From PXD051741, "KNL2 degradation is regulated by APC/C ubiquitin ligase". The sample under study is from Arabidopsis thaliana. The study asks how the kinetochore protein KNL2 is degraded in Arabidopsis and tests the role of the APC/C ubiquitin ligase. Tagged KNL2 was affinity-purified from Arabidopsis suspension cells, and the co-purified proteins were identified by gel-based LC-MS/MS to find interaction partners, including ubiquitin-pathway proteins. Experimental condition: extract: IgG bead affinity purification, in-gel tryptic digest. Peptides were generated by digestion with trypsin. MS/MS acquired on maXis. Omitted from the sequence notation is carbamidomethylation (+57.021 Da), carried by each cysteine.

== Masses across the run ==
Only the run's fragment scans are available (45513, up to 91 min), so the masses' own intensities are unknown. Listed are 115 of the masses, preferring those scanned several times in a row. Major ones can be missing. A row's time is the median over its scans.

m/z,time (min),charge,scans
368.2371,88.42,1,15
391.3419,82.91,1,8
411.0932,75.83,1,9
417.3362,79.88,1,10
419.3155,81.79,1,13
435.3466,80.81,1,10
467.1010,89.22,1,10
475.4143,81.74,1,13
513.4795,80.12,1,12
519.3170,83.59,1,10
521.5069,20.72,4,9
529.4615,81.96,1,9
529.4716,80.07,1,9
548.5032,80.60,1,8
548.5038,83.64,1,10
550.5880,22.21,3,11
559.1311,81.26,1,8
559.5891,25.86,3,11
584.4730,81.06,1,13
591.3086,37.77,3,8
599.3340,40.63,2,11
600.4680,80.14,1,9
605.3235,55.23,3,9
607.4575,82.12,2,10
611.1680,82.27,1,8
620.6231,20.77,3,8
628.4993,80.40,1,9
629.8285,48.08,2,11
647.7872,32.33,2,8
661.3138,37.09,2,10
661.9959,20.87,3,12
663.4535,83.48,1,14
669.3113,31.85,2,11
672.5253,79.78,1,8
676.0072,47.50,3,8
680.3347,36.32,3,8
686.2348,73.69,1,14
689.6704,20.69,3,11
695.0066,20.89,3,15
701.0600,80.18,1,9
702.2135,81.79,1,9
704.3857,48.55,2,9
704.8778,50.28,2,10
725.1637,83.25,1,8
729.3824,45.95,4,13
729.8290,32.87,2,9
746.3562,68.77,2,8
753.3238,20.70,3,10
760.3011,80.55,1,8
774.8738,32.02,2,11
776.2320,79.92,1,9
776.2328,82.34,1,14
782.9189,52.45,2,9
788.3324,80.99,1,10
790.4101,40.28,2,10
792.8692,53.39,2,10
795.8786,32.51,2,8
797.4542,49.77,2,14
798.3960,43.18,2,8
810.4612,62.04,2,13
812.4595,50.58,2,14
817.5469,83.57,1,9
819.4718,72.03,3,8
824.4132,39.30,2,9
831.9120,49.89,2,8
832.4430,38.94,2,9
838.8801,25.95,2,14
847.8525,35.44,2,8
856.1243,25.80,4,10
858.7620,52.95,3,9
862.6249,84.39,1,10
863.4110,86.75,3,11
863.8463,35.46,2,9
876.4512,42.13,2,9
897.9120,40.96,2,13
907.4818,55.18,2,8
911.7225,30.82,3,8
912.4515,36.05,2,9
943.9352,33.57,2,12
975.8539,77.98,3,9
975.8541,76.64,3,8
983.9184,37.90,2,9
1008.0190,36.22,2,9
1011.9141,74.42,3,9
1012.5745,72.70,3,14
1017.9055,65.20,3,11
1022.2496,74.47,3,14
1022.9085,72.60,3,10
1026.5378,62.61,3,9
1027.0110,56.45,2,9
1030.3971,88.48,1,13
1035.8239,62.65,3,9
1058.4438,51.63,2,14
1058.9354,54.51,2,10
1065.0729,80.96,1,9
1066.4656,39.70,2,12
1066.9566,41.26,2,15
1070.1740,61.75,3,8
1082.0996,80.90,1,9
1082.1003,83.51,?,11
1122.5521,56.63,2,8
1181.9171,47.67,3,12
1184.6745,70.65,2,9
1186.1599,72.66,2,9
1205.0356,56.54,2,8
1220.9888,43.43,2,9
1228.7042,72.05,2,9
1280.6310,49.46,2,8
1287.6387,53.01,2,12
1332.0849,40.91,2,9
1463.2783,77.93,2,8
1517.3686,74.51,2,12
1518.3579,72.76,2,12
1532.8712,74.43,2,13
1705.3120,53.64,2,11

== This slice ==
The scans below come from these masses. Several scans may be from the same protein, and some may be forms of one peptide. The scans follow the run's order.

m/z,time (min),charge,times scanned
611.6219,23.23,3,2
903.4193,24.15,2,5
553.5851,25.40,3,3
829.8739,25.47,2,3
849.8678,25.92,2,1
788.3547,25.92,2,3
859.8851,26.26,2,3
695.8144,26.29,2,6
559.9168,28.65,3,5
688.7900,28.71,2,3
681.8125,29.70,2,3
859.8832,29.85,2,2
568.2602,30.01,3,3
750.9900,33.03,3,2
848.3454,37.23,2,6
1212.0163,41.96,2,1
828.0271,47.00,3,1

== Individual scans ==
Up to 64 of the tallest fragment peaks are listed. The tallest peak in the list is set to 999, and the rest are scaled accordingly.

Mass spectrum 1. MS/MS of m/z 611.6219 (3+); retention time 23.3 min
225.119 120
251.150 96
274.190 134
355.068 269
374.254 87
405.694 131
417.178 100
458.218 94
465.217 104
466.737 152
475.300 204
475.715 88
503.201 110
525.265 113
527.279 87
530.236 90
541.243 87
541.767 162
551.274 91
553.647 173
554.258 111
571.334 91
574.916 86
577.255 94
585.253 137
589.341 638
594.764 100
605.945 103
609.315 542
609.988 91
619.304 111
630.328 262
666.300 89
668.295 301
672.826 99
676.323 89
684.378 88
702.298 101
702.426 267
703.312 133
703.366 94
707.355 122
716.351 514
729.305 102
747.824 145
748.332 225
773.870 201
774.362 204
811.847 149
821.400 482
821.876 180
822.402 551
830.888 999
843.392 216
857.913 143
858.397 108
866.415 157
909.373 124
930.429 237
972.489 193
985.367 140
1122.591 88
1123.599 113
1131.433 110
Peak labels:
- 374.254: y3 +AKR
- 475.300: y4 +T
- 589.341: y5 +N
- 702.426: y6 +L
- 1122.591: y10
- 630.328: y11²⁺ +H
- 716.351: y13²⁺ +GD
- 773.870: y14²⁺ +D
- 830.888: y15²⁺ +N
- 554.258: y15³⁺
- 866.415: y16²⁺ +A
- 1131.433: b11
- 571.334: y5-H2O
- 707.355: y13-H2O²⁺
- 821.876: y15-H2O²⁺
- 605.945: parent-NH3³⁺
- 1123.599: y10+i
Candidate: TANDGDHGSEFLNTAKR (prob. 0.99)

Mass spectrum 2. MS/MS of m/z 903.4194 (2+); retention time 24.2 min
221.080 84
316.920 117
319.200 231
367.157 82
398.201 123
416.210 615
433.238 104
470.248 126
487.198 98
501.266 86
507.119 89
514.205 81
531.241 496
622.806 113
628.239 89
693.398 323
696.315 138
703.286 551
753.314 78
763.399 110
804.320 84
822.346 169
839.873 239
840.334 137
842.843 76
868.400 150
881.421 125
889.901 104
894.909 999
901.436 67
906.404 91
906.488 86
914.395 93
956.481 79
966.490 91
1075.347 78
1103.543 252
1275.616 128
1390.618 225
Peak labels:
- 319.200: y3 +TAK
- 433.238: y4 +N
- 693.398: y6 +FL
- 966.490: y9 +GSE
- 1103.543: y10 +H
- 1275.616: y12 +GD
- 1390.618: y13 +D
- 753.314: y14²⁺ +N(deam)
- 416.210: b4
- 531.241: b5 +D
- 703.286: b7 +GD
- 840.334: b8 +H
- 398.201: b4-H2O
- 514.205: b5-NH3
- 822.346: b8-H2O
- 894.909: parent-NH3²⁺
Candidate: KTAN(deam)DGDHGSEFLNTAK (prob. 0.98)

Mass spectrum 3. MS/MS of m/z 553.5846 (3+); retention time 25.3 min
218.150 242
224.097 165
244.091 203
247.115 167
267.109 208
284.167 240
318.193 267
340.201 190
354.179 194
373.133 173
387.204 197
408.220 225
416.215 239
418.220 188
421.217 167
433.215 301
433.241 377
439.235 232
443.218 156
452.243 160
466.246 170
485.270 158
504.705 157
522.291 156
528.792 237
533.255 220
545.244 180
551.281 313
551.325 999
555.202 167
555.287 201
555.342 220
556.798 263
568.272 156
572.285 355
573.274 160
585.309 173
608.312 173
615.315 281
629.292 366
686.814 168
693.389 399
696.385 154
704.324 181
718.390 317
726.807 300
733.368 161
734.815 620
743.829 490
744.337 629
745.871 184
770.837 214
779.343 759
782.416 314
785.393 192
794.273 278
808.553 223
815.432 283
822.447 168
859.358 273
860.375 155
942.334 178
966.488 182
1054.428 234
Compared with scan 1, the neutral mass is about 174.11 Da lighter. Moved by the same mass, divided by the ion's charge: scan 1's y13²⁺ to 629.292 (y12²⁺ here), y14²⁺ to 686.814 (y13²⁺ here), y15²⁺ to 743.829 (y14²⁺ here), y16²⁺ to 779.343 (y15²⁺ here).
Peak labels:
- 218.150: y2 +AK
- 433.241: y4 +NT
- 693.389: y6 +FL
- 822.447: y7 +E
- 966.488: y9 +GS
- 629.292: y12²⁺ +GD(-h2o)H
- 686.814: y13²⁺ +D
- 743.829: y14²⁺ +N
- 779.343: y15²⁺ +A
- 416.215: y4-NH3
- 734.815: y14-H2O²⁺
- 770.837: y15-NH3²⁺
- 744.337: y14²⁺+i
Candidate: TANDGD(-h2o)HGSEFLNTAK (prob. 0.75); something else (prob. 0.25)

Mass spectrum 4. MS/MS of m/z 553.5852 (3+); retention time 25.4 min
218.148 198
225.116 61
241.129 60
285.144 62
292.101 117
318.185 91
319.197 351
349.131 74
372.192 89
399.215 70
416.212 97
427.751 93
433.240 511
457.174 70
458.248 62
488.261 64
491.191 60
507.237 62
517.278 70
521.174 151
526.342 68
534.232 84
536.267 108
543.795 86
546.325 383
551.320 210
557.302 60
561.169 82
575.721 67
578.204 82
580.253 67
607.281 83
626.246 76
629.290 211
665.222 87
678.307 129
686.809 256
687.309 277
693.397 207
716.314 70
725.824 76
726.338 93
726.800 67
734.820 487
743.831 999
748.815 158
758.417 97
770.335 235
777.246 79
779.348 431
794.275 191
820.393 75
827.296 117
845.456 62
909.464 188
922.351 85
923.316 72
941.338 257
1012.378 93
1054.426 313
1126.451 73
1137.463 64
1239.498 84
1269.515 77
Against scan 1, this peptide measures about 174.11 Da lighter. Shifted by that mass, divided by the ion's charge: that scan's y13²⁺ to 629.290 (y12²⁺ here), y14²⁺ to 686.809 (y13²⁺ here), y15²⁺ to 743.831 (y14²⁺ here), y16²⁺ to 779.348 (y15²⁺ here).
Peak labels:
- 218.148: y2 +AK
- 319.197: y3 +T
- 433.240: y4 +N
- 546.325: y5 +L
- 693.397: y6 +F
- 909.464: y8 +SE
- 629.290: y12²⁺
- 686.809: y13²⁺ +D
- 743.831: y14²⁺ +N
- 779.348: y15²⁺ +A
- 416.212: y4-NH3
- 734.820: y14-H2O²⁺
- 770.335: y15-H2O²⁺
- 292.101: GD(-h2o)H internal
- 687.309: y13²⁺+i
Candidate: TANDGD(-h2o)HGSEFLNTAK (prob. 0.70); TAND(-h2o)GDHGSEFLNTAK (prob. 0.05); something else (prob. 0.25)

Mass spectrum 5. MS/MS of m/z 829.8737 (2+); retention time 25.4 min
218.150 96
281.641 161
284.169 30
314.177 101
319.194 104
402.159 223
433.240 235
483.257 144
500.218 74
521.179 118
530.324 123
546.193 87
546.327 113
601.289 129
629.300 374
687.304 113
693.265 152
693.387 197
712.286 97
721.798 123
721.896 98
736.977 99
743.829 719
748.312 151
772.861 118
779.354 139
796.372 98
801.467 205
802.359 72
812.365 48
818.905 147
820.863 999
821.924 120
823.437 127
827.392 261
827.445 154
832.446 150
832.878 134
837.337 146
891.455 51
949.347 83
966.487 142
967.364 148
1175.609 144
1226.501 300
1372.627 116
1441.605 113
Relative to scan 1, this peptide measures about 174.11 Da lighter. Moved by the same mass, divided by the ion's charge: scan 1's y13²⁺ to 629.300 (y12²⁺ here), y15²⁺ to 743.829 (y14²⁺ here), y16²⁺ to 779.354 (y15²⁺ here).
Peak labels:
- 218.150: y2 +AK
- 319.194: y3 +T
- 433.240: y4 +N
- 546.327: y5 +L
- 693.387: y6 +F
- 966.487: y9 +GSE
- 629.300: y12²⁺ +GD(-h2o)H
- 1372.627: y13 +D
- 743.829: y14²⁺ +N
- 779.354: y15²⁺ +A
- 402.159: b4
- 693.265: b7 +GD(-h2o)H
- 1226.501: b12
- 1441.605: b14 +NT
- 891.455: y8-H2O
- 712.286: b14-H2O²⁺
- 748.312: b15-NH3²⁺
- 820.863: parent-H2O²⁺
Candidate: TANDGD(-h2o)HGSEFLNTAK (prob. 0.75); something else (prob. 0.25)

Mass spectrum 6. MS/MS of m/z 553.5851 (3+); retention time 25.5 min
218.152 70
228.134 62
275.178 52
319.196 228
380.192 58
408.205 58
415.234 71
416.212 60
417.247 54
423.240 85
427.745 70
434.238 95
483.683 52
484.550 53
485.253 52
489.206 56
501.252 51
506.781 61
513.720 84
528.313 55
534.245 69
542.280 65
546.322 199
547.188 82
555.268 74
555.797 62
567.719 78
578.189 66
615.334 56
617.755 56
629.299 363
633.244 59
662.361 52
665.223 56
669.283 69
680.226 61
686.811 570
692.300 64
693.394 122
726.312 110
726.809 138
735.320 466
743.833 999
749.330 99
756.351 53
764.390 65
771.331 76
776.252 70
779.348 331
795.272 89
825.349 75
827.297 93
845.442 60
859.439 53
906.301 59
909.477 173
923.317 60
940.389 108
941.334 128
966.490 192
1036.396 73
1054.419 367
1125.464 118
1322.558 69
Against scan 1, this peptide measures about 174.11 Da lighter. Shifted by that mass, divided by the ion's charge: that scan's y13²⁺ to 629.299 (y12²⁺ here), y14²⁺ to 686.811 (y13²⁺ here), y15²⁺ to 743.833 (y14²⁺ here), y16²⁺ to 779.348 (y15²⁺ here).
Peak labels:
- 218.152: y2 +AK
- 319.196: y3 +T
- 546.322: y5 +LN
- 693.394: y6 +F
- 909.477: y8 +SE
- 966.490: y9 +G
- 629.299: y12²⁺ +GD(-h2o)H
- 686.811: y13²⁺ +D
- 743.833: y14²⁺ +N
- 779.348: y15²⁺ +A
- 483.683: b10²⁺
- 415.234: y4-H2O
- 416.212: y4-NH3
- 528.313: y5-H2O
- 735.320: y14-NH3²⁺
- 1322.558: b13-H2O
- 228.134: LN internal
Candidate: TANDGD(-h2o)HGSEFLNTAK (prob. 0.85); something else (prob. 0.15)

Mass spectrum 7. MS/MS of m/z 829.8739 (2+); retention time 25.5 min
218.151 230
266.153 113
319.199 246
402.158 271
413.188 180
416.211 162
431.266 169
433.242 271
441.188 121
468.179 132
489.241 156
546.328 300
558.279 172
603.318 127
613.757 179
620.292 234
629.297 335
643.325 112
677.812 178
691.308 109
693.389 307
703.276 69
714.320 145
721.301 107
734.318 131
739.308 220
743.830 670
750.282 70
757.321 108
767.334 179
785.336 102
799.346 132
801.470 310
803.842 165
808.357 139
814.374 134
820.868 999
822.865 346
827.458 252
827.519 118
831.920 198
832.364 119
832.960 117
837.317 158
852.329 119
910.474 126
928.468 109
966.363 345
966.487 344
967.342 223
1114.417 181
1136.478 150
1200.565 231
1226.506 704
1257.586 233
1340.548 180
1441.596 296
The same neutral mass as scan 6, in a different charge state and at about the same time. Recurring here: that scan's y2, y3, y5, y6, y9, y12²⁺ and y14²⁺.
Peak labels:
- 218.151: y2 +AK
- 319.199: y3 +T
- 433.242: y4 +N
- 546.328: y5 +L
- 693.389: y6 +F
- 966.487: y9 +GSE
- 1200.565: y11 +D(-h2o)H
- 1257.586: y12 +G
- 629.297: y12²⁺
- 743.830: y14²⁺ +ND
- 402.158: b4
- 750.282: b8
- 837.317: b9 +S
- 966.363: b10 +E
- 1226.506: b12 +FL
- 613.757: b12²⁺
- 1340.548: b13 +N
- 1441.596: b14 +T
- 721.301: b14²⁺
- 416.211: y4-NH3
- 620.292: y12-H2O²⁺
- 677.812: y13-H2O²⁺
- 820.868: parent-H2O²⁺
Candidate: TANDGD(-h2o)HGSEFLNTAK (prob. 0.85); something else (prob. 0.15)

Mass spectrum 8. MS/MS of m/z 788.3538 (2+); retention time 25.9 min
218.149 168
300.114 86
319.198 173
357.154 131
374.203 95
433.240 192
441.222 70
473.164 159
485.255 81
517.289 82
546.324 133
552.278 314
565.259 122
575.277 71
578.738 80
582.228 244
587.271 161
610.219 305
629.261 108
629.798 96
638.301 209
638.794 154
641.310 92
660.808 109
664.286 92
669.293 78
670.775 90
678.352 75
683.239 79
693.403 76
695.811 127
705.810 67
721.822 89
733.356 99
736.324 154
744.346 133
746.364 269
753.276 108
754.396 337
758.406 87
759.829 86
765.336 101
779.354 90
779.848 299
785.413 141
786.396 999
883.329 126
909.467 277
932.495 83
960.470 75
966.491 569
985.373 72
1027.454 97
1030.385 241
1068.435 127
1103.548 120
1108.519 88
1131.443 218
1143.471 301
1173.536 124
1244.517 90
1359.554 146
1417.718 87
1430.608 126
Relative to scan 7, the neutral mass is about 83.04 Da lighter. The peaks in common include scan 7's y2, y3, y4, y5 and y9. Shifted by that mass: scan 7's b12 to 1143.471 (b11 here).
Peak labels:
- 218.149: y2 +AK
- 319.198: y3 +T
- 433.240: y4 +N
- 546.324: y5 +L
- 909.467: y8 +SEF
- 966.491: y9 +G
- 1103.548: y10 +H
- 552.278: y10²⁺
- 638.301: y12²⁺ +GD
- 695.811: y13²⁺ +D
- 473.164: b5
- 610.219: b6 +H
- 1030.385: b10
- 1143.471: b11 +L
- 629.261: b12²⁺ +N
- 670.775: b13-H2O²⁺
- 582.228: a6
- 779.354: parent-H2O²⁺
- 779.848: parent-NH3²⁺
Candidate: ANDGDHGSEFLNTAK (prob. 0.99)

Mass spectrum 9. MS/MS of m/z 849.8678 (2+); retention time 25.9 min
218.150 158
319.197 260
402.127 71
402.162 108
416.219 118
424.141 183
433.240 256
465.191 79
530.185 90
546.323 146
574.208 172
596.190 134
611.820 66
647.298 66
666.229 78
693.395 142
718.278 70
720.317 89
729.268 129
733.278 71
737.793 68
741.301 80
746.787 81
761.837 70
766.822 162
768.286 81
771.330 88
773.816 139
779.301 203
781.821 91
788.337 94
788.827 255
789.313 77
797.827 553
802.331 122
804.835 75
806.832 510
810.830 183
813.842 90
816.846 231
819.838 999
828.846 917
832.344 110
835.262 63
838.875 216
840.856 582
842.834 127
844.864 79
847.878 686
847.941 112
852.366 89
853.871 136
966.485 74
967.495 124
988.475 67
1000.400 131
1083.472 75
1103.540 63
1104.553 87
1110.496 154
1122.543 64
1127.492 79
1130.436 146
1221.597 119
Against scan 6, this peptide measures about 39.99 Da heavier. Shared peaks include that scan's y2, y3, y5 and y6.
Peak labels:
- 218.150: y2 +AK
- 319.197: y3 +T
- 433.240: y4 +N
- 546.323: y5 +L
- 693.395: y6 +F
- 988.475: y9 +GSE(na)
- 402.162: b4
- 574.208: b6 +GD
- 768.286: b8 +HG
- 741.301: b14²⁺
- 416.219: y4-NH3
- 840.856: parent-H2O²⁺
Candidate: TANDGDHGSEFLNTAK with a sodium ion in place of a proton (+21.982 Da); the site is not settled (prob. 0.90)

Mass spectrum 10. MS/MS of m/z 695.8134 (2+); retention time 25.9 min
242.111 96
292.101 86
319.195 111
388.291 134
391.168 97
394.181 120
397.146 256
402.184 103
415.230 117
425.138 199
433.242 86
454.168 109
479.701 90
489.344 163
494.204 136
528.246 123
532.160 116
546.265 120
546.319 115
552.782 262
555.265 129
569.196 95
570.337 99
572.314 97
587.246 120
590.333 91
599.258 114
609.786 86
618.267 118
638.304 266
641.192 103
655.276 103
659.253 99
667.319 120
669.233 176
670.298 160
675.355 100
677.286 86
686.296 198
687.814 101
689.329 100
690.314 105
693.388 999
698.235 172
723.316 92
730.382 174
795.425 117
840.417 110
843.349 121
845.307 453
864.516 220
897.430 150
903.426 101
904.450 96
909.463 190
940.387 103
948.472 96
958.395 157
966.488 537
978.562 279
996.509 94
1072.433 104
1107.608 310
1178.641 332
Against scan 8, this peptide measures about 185.08 Da lighter. Recurring here: scan 8's y3, y4, y5, y8, y9 and y12²⁺. Moved by the same mass: that scan's b6 to 425.138 (b4 here), b10 to 845.307 (b8 here), b11 to 958.395 (b9 here).
Peak labels:
- 319.195: y3 +TAK
- 433.242: y4 +N
- 546.319: y5 +L
- 693.388: y6 +F
- 909.463: y8 +SE
- 966.488: y9 +G
- 609.786: y11²⁺ +DH
- 638.304: y12²⁺ +G
- 425.138: b4
- 569.196: b6 +GS
- 698.235: b7 +E
- 845.307: b8 +F
- 958.395: b9 +L
- 479.701: b9²⁺
- 1072.433: b10 +N
- 587.246: b11²⁺ +T
- 415.230: y4-H2O
- 948.472: y9-H2O
- 940.387: b9-H2O
- 397.146: a4
Candidate: DGDHGSEFLNTAK (prob. 0.99)

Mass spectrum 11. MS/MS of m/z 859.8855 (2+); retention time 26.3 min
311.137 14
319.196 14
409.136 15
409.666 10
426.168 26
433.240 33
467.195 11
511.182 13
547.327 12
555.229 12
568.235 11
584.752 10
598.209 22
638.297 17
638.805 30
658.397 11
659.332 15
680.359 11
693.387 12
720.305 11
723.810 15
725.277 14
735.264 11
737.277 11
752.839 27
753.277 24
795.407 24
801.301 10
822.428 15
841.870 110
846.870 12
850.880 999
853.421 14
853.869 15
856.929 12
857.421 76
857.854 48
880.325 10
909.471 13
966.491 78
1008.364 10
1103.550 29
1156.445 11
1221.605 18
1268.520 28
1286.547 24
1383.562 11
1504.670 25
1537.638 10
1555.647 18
Relative to scan 9, the neutral mass is about 20.04 Da heavier. Shared peaks include scan 9's y3, y4 and y6.
Peak labels:
- 319.196: y3 +TAK
- 433.240: y4 +N
- 693.387: y6 +FL
- 822.428: y7 +E
- 909.471: y8 +S
- 966.491: y9 +G
- 1103.550: y10 +H
- 638.297: y12²⁺ +GD
- 1504.670: y14 +ND
- 752.839: y14²⁺
- 753.277: b7
- 1286.547: b12
- 311.137: b3-H2O
- 426.168: b4-H2O
- 598.209: b6-H2O
- 735.264: b7-H2O
- 1008.364: b10-H2O
- 1268.520: b12-H2O
- 1383.562: b13-NH3
- 1555.647: b15-NH3
- 850.880: parent-H2O²⁺
Candidate: (ac)-TANDGDHGSEFLNTAK (prob. 0.85); something else (prob. 0.15)

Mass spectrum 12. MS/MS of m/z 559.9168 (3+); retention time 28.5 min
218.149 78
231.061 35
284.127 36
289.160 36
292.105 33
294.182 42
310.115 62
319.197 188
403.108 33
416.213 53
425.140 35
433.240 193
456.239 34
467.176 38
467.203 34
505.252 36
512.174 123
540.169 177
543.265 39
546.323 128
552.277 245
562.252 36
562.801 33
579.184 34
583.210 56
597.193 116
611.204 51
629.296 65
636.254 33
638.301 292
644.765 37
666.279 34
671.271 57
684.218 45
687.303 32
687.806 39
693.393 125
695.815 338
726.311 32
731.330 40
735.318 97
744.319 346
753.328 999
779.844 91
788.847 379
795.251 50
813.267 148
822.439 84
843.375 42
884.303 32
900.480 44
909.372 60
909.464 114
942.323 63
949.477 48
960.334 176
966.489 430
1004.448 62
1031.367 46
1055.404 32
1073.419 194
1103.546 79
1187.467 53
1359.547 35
Relative to scan 2, the neutral mass is about 128.10 Da lighter. The peaks in common include scan 2's y3, y4, y6, y9, y10 and y14²⁺.
Peak labels:
- 218.149: y2 +AK
- 319.197: y3 +T
- 433.240: y4 +N
- 546.323: y5 +L
- 693.393: y6 +F
- 822.439: y7 +E
- 909.464: y8 +S
- 966.489: y9 +G
- 1103.546: y10 +H
- 552.277: y10²⁺
- 638.301: y12²⁺ +GD
- 695.815: y13²⁺ +D
- 753.328: y14²⁺ +N(deam)
- 788.847: y15²⁺ +A
- 1359.547: b13
- 416.213: y4-NH3
- 629.296: y12-H2O²⁺
- 687.303: y13-NH3²⁺
- 744.319: y14-H2O²⁺
- 779.844: y15-H2O²⁺
- 671.271: b13-H2O²⁺
- 231.061: N(deam)D internal
- 310.115: GDH internal
- 403.108: N(deam)DGD internal
- 425.140: DGDH internal
- 687.806: y13-NH3²⁺+i
Candidate: TAN(deam)DGDHGSEFLNTAK (prob. 0.99)

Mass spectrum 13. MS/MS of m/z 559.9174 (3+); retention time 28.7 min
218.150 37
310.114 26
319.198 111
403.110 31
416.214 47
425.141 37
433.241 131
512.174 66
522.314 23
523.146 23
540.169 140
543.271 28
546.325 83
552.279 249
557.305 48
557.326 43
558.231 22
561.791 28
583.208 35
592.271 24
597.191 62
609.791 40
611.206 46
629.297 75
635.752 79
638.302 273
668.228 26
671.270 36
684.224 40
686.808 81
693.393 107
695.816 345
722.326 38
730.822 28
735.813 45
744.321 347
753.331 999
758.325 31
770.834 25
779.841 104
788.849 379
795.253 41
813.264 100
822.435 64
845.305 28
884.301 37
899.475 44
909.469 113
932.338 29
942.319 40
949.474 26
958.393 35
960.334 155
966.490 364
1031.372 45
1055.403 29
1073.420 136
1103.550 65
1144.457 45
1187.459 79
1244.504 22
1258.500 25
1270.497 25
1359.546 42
Same precursor as scan 12 and at about the same time. Recurring here: that scan's y8, y9, y10, y10²⁺, y12²⁺, y13²⁺, y14²⁺ and y15²⁺.
Peak labels:
- 218.150: y2 +AK
- 319.198: y3 +T
- 433.241: y4 +N
- 546.325: y5 +L
- 693.393: y6 +F
- 822.435: y7 +E
- 909.469: y8 +S
- 966.490: y9 +G
- 1103.550: y10 +H
- 552.279: y10²⁺
- 609.791: y11²⁺ +D
- 638.302: y12²⁺ +G
- 695.816: y13²⁺ +D
- 753.331: y14²⁺ +N(deam)
- 788.849: y15²⁺ +A
- 1359.546: b13
- 416.214: y4-NH3
- 543.271: y10-H2O²⁺
- 629.297: y12-H2O²⁺
- 686.808: y13-H2O²⁺
- 744.321: y14-H2O²⁺
- 779.841: y15-H2O²⁺
- 671.270: b13-H2O²⁺
- 310.114: GDH internal
- 403.110: N(deam)DGD internal
- 425.141: DGDH internal
Candidate: TAN(deam)DGDHGSEFLNTAK (prob. 0.99)

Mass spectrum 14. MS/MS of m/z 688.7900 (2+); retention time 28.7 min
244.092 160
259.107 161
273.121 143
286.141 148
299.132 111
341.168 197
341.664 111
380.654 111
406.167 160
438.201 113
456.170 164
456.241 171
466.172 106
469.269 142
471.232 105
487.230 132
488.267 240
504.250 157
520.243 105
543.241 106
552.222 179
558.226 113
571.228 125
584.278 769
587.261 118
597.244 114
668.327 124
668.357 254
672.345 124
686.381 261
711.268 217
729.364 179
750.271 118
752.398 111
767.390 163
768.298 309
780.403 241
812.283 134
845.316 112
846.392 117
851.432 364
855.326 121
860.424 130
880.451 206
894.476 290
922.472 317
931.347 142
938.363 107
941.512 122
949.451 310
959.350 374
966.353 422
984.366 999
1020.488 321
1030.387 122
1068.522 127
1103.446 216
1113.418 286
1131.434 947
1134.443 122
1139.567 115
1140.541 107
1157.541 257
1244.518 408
Peak labels:
- 711.268: b7
- 768.298: b8 +G
- 855.326: b9 +S
- 984.366: b10 +E
- 1131.434: b11 +F
- 1244.518: b12 +L
- 504.250: y4-H2O
- 966.353: b10-H2O
- 1113.418: b11-H2O
- 1103.446: a11
Candidate: TANDGDHGSEFLN (prob. 0.99)

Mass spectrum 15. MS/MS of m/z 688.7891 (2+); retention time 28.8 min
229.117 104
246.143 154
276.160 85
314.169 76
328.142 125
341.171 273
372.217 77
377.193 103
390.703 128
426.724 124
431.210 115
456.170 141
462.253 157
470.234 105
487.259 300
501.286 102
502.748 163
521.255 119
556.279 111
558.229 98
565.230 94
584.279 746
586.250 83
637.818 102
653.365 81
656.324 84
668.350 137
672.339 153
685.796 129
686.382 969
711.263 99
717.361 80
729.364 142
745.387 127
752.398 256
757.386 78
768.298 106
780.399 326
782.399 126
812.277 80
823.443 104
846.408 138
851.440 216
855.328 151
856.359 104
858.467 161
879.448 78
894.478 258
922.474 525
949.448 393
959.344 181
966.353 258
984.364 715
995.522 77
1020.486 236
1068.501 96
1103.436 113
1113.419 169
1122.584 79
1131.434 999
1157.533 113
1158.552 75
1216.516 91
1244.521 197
The same precursor as scan 14 and at about the same time. Recurring here: that scan's b7, b8, b9, b10, b11 and b12.
Peak labels:
- 246.143: y2 +LN
- 711.263: b7
- 768.298: b8 +G
- 855.328: b9 +S
- 984.364: b10 +E
- 1131.434: b11 +F
- 1244.521: b12 +L
- 229.117: y2-NH3
- 966.353: b10-H2O
- 1113.419: b11-H2O
- 1103.436: a11
- 1216.516: a12
Candidate: TANDGDHGSEFLN (prob. 0.99)

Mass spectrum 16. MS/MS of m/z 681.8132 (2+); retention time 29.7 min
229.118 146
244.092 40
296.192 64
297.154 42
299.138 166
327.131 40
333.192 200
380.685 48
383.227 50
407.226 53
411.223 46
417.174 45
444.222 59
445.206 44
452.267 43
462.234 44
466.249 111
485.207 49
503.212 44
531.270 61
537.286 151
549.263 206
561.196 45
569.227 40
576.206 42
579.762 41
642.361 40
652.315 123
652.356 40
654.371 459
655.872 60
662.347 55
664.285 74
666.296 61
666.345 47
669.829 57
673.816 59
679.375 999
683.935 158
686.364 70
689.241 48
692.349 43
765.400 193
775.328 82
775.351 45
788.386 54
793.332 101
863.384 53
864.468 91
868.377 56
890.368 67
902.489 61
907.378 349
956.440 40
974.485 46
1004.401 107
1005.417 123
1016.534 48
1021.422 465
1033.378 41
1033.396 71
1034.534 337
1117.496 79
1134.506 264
Peak labels:
- 333.192: y2 +WK
- 462.234: y3 +E
- 549.263: y4 +S
- 664.285: y5 +D
- 793.332: y6 +E
- 907.378: y7 +N
- 1021.422: y8 +N
- 1134.506: y9 +I
- 229.118: b2 +EV
- 444.222: y3-H2O
- 445.206: y3-NH3
- 775.328: y6-H2O
- 1004.401: y8-NH3
Candidate: EVINNEDSEWK (prob. 0.99)

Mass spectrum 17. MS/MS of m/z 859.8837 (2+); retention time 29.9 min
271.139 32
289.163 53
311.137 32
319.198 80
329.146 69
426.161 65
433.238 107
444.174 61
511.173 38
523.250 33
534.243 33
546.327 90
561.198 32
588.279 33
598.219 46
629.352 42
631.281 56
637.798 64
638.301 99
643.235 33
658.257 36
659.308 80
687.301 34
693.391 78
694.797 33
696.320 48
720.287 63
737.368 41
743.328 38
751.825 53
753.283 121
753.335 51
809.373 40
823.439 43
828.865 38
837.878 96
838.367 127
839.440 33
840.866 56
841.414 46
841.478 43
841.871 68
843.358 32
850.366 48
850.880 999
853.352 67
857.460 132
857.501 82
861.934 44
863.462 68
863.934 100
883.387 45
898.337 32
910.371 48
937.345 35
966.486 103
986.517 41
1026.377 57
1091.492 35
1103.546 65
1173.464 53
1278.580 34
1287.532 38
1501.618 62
Same precursor as scan 11, but 4 min later. The peaks in common include that scan's b7, y3, y4, y6, y9, y10 and y12²⁺.
Peak labels:
- 319.198: y3 +TAK
- 433.238: y4 +N
- 546.327: y5 +L
- 693.391: y6 +F
- 966.486: y9 +GSE
- 1103.546: y10 +H
- 638.301: y12²⁺ +GD
- 329.146: b3 +(ac)-TAN
- 444.174: b4 +D
- 753.283: b7 +GDH
- 1026.377: b10 +GSE
- 1173.464: b11 +F
- 1501.618: b14 +LNT
- 687.301: y13-NH3²⁺
- 311.137: b3-H2O
- 426.161: b4-H2O
- 598.219: b6-H2O
- 850.880: parent-H2O²⁺
Candidate: (ac)-TANDGDHGSEFLNTAK (prob. 0.75); something else (prob. 0.25)

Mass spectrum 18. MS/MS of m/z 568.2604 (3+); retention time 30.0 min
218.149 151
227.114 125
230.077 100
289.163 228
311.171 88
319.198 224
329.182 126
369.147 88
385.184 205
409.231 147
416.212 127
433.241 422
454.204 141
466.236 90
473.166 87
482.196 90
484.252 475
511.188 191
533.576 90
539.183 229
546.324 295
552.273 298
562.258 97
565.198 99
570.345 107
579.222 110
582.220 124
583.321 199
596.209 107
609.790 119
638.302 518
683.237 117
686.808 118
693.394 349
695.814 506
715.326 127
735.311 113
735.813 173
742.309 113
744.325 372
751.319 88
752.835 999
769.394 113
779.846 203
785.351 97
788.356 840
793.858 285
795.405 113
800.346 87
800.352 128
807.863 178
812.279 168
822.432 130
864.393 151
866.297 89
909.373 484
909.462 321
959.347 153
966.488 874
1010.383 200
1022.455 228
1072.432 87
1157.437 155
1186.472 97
Against scan 9, the neutral mass is about 4.04 Da heavier. Shared peaks include scan 9's y2, y3, y4, y5 and y6.
Peak labels:
- 218.149: y2 +AK
- 319.198: y3 +T
- 433.241: y4 +N
- 546.324: y5 +L
- 693.394: y6 +F
- 822.432: y7 +E
- 909.462: y8 +S
- 966.488: y9 +G
- 552.273: y10²⁺ +H
- 609.790: y11²⁺ +D
- 638.302: y12²⁺ +G
- 695.814: y13²⁺ +D
- 752.835: y14²⁺ +N
- 788.356: y15²⁺ +A
- 369.147: b7²⁺
- 1010.383: b10 +GSE
- 1157.437: b11 +F
- 579.222: b11²⁺
- 416.212: y4-NH3
- 686.808: y13-H2O²⁺
- 744.325: y14-NH3²⁺
- 779.846: y15-NH3²⁺
- 582.220: b6-H2O
- 562.258: parent-H2O³⁺
- 230.077: ND internal
- 311.171: LNT-H2O internal
- 329.182: LNT internal
Candidate: (+26)-TANDGDHGSEFLNTAK (prob. 0.70); something else (prob. 0.30)

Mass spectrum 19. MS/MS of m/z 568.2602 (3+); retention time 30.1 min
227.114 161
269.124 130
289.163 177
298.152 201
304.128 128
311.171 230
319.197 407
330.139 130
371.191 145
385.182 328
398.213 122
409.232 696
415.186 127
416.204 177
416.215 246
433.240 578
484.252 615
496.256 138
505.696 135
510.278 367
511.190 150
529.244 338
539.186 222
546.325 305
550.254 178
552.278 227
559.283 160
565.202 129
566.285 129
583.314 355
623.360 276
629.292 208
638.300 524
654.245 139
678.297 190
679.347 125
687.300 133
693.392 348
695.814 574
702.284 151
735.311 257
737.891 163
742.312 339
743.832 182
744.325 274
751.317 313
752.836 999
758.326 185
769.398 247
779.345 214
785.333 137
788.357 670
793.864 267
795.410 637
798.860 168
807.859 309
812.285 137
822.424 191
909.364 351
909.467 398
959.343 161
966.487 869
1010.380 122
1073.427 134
Relative to scan 9, the neutral mass is about 4.04 Da heavier. Recurring here: scan 9's y3, y4, y5 and y6.
Peak labels:
- 319.197: y3 +TAK
- 433.240: y4 +N
- 546.325: y5 +L
- 693.392: y6 +F
- 909.467: y8 +SE
- 966.487: y9 +G
- 552.278: y10²⁺ +H
- 638.300: y12²⁺ +GD
- 695.814: y13²⁺ +D
- 752.836: y14²⁺ +N
- 788.357: y15²⁺ +A
- 1010.380: b10
- 505.696: b10²⁺
- 416.215: y4-NH3
- 629.292: y12-H2O²⁺
- 687.300: y13-NH3²⁺
- 743.832: y14-H2O²⁺
- 744.325: y14-NH3²⁺
- 779.345: y15-H2O²⁺
Candidate: (+26)-TANDGDHGSEFLNTAK (prob. 0.80); something else (prob. 0.20)

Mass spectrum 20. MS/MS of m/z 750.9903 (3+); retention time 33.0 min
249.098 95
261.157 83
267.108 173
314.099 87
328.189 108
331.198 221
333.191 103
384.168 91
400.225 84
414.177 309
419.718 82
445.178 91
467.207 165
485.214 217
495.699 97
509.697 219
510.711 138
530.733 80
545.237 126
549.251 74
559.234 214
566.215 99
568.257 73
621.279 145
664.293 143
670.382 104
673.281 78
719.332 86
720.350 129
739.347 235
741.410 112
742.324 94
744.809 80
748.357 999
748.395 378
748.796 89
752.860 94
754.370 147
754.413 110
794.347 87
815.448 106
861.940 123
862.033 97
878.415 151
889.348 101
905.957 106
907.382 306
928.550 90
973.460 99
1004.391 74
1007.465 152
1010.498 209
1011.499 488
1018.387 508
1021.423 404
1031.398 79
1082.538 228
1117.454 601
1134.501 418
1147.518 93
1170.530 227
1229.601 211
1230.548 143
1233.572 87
Relative to scan 16, this peptide measures about 888.34 Da heavier. The peaks in common include that scan's y2, y5, y7, y8 and y9. Shifted by that mass: that scan's b2 to 1117.454 (b10 here).
Peak labels:
- 333.191: y2 +WK
- 664.293: y5 +DSE
- 907.382: y7 +NE
- 1021.423: y8 +N
- 1134.501: y9 +I
- 1233.572: y10 +V
- 889.348: b8
- 445.178: b8²⁺
- 1018.387: b9 +E
- 509.697: b9²⁺
- 1117.454: b10 +V
- 559.234: b10²⁺
- 1230.548: b11 +I
- 794.347: b14²⁺ +NNE
- 1004.391: y8-NH3
Candidate: GDVERDGCEVINNEDSEWK (prob. 0.90)

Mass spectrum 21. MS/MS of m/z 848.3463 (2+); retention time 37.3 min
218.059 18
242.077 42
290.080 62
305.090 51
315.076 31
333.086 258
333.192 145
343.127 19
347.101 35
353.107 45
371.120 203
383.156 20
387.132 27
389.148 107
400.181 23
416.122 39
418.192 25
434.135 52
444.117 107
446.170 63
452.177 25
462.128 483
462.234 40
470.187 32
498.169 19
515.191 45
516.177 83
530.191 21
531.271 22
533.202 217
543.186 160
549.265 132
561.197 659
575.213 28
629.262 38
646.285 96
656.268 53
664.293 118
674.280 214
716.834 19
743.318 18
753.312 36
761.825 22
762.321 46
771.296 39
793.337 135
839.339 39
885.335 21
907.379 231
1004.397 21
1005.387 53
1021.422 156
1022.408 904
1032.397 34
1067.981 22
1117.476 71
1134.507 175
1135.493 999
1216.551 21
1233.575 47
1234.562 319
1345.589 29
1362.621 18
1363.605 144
Against scan 16, this peptide measures about 333.07 Da heavier. Shared peaks include that scan's y2, y3, y4, y5, y6 and y7.
Peak labels:
- 333.192: y2 +WK
- 462.234: y3 +E
- 549.265: y4 +S
- 664.293: y5 +D
- 793.337: y6 +E
- 907.379: y7 +N
- 1022.408: y8 +N(deam)
- 1135.493: y9 +I
- 1234.562: y10 +V
- 1363.605: y11 +E
- 762.321: y12²⁺ +C
- 333.086: b3 +DGC
- 462.128: b4 +E
- 561.197: b5 +V
- 674.280: b6 +I
- 1032.397: b9 +N(deam)NE
- 646.285: y5-H2O
- 1004.397: y8-H2O
- 1005.387: y8-NH3
- 1117.476: y9-H2O
- 1216.551: y10-H2O
- 1345.589: y11-H2O
- 753.312: y12-H2O²⁺
- 315.076: b3-H2O
- 444.117: b4-H2O
- 543.186: b5-H2O
- 656.268: b6-H2O
- 771.296: b7-H2O
- 885.335: b8-H2O
- 305.090: a3
- 434.135: a4
- 533.202: a5
- 839.339: parent-H2O²⁺
- 218.059: GC internal
- 290.080: CE internal
- 347.101: GCE internal
- 389.148: CEV internal
- 446.170: GCEV internal
Candidate: DGCEVIN(deam)NEDSEWK (prob. 0.95)

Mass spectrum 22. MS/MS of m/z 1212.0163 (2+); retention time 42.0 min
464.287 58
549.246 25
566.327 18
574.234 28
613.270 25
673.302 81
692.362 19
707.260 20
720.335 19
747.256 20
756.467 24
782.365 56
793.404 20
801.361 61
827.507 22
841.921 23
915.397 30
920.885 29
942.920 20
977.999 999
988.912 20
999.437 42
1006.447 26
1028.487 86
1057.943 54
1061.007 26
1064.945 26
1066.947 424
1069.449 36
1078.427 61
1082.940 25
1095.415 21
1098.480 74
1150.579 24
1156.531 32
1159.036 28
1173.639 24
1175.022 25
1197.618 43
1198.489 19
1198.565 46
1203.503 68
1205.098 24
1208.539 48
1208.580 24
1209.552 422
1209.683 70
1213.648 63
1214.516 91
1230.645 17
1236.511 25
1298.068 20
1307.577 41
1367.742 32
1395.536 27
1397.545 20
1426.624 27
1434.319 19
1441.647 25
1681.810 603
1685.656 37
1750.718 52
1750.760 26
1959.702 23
Peak labels: no assignments
Candidate: no peptide assigned

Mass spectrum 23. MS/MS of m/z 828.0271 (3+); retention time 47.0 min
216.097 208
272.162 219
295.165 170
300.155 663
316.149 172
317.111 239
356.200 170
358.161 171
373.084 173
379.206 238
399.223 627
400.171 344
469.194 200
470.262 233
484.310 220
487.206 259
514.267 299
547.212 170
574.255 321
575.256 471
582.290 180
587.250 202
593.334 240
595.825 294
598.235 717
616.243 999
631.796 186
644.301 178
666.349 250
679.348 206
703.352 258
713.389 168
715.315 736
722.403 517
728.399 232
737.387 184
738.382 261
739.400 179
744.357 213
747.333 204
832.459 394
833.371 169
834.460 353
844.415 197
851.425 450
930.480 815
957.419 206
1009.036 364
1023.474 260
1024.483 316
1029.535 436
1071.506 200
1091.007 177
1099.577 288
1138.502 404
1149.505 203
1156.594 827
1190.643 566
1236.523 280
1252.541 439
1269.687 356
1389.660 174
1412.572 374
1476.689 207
Peak labels:
- 593.334: y5
- 737.387: y7 +GS
- 851.425: y8 +N
- 1023.474: y10 +GD
- 1138.502: y11 +D
- 1252.541: y12 +N
- 1412.572: y13 +C
- 400.171: b3 +(ac)-LDE
- 487.206: b4 +S
- 616.243: b5 +E
- 715.315: b6 +V
- 957.419: b8 +QN
- 469.194: b4-H2O
- 598.235: b5-H2O
- 316.149: SEV internal
- 1024.483: y10+i
Candidate: (ac)-LDESEVQNLCNDGDNGSEGFIK (prob. 0.85); something else (prob. 0.15)

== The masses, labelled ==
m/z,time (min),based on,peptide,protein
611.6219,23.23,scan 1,TANDGDHGSEFLNTAKR,KNL2
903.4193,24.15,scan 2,KTAN(deam)DGDHGSEFLNTAK,KNL2
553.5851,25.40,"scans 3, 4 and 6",TANDGD(-h2o)HGSEFLNTAK,KNL2
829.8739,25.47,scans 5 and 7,TANDGD(-h2o)HGSEFLNTAK,KNL2
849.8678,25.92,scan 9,"TANDGDHGSEFLNTAK plus a sodium ion in place of a proton (+21.982 Da), site not determined",KNL2
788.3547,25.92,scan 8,ANDGDHGSEFLNTAK,KNL2
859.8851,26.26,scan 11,(ac)-TANDGDHGSEFLNTAK,KNL2
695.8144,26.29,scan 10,DGDHGSEFLNTAK,KNL2
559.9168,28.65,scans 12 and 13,TAN(deam)DGDHGSEFLNTAK,KNL2
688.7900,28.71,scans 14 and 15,TANDGDHGSEFLN,KNL2
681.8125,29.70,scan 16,EVINNEDSEWK,KNL2
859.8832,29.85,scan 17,(ac)-TANDGDHGSEFLNTAK (uncertain),"KNL2, if the peptide is right"
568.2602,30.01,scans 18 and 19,(+26)-TANDGDHGSEFLNTAK (uncertain),"KNL2, if the peptide is right"
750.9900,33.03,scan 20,GDVERDGCEVINNEDSEWK,KNL2
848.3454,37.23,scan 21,DGCEVIN(deam)NEDSEWK,KNL2
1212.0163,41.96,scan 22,not assigned,-
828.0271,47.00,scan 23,(ac)-LDESEVQNLCNDGDNGSEGFIK,KNL2

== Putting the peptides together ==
- Scans 1, 2, 6, 7, 8, 9, 10, 11, 12, 13, 14, 15, 16, 20, 21 and 23: 10 peptides of Kinetochore-associated protein KNL-2 homolog (KNL2, F4KCE9). These scans cover residues 206-264 of its 598 residues. Scans 3, 4, 5, 17, 18 and 19 may belong here too.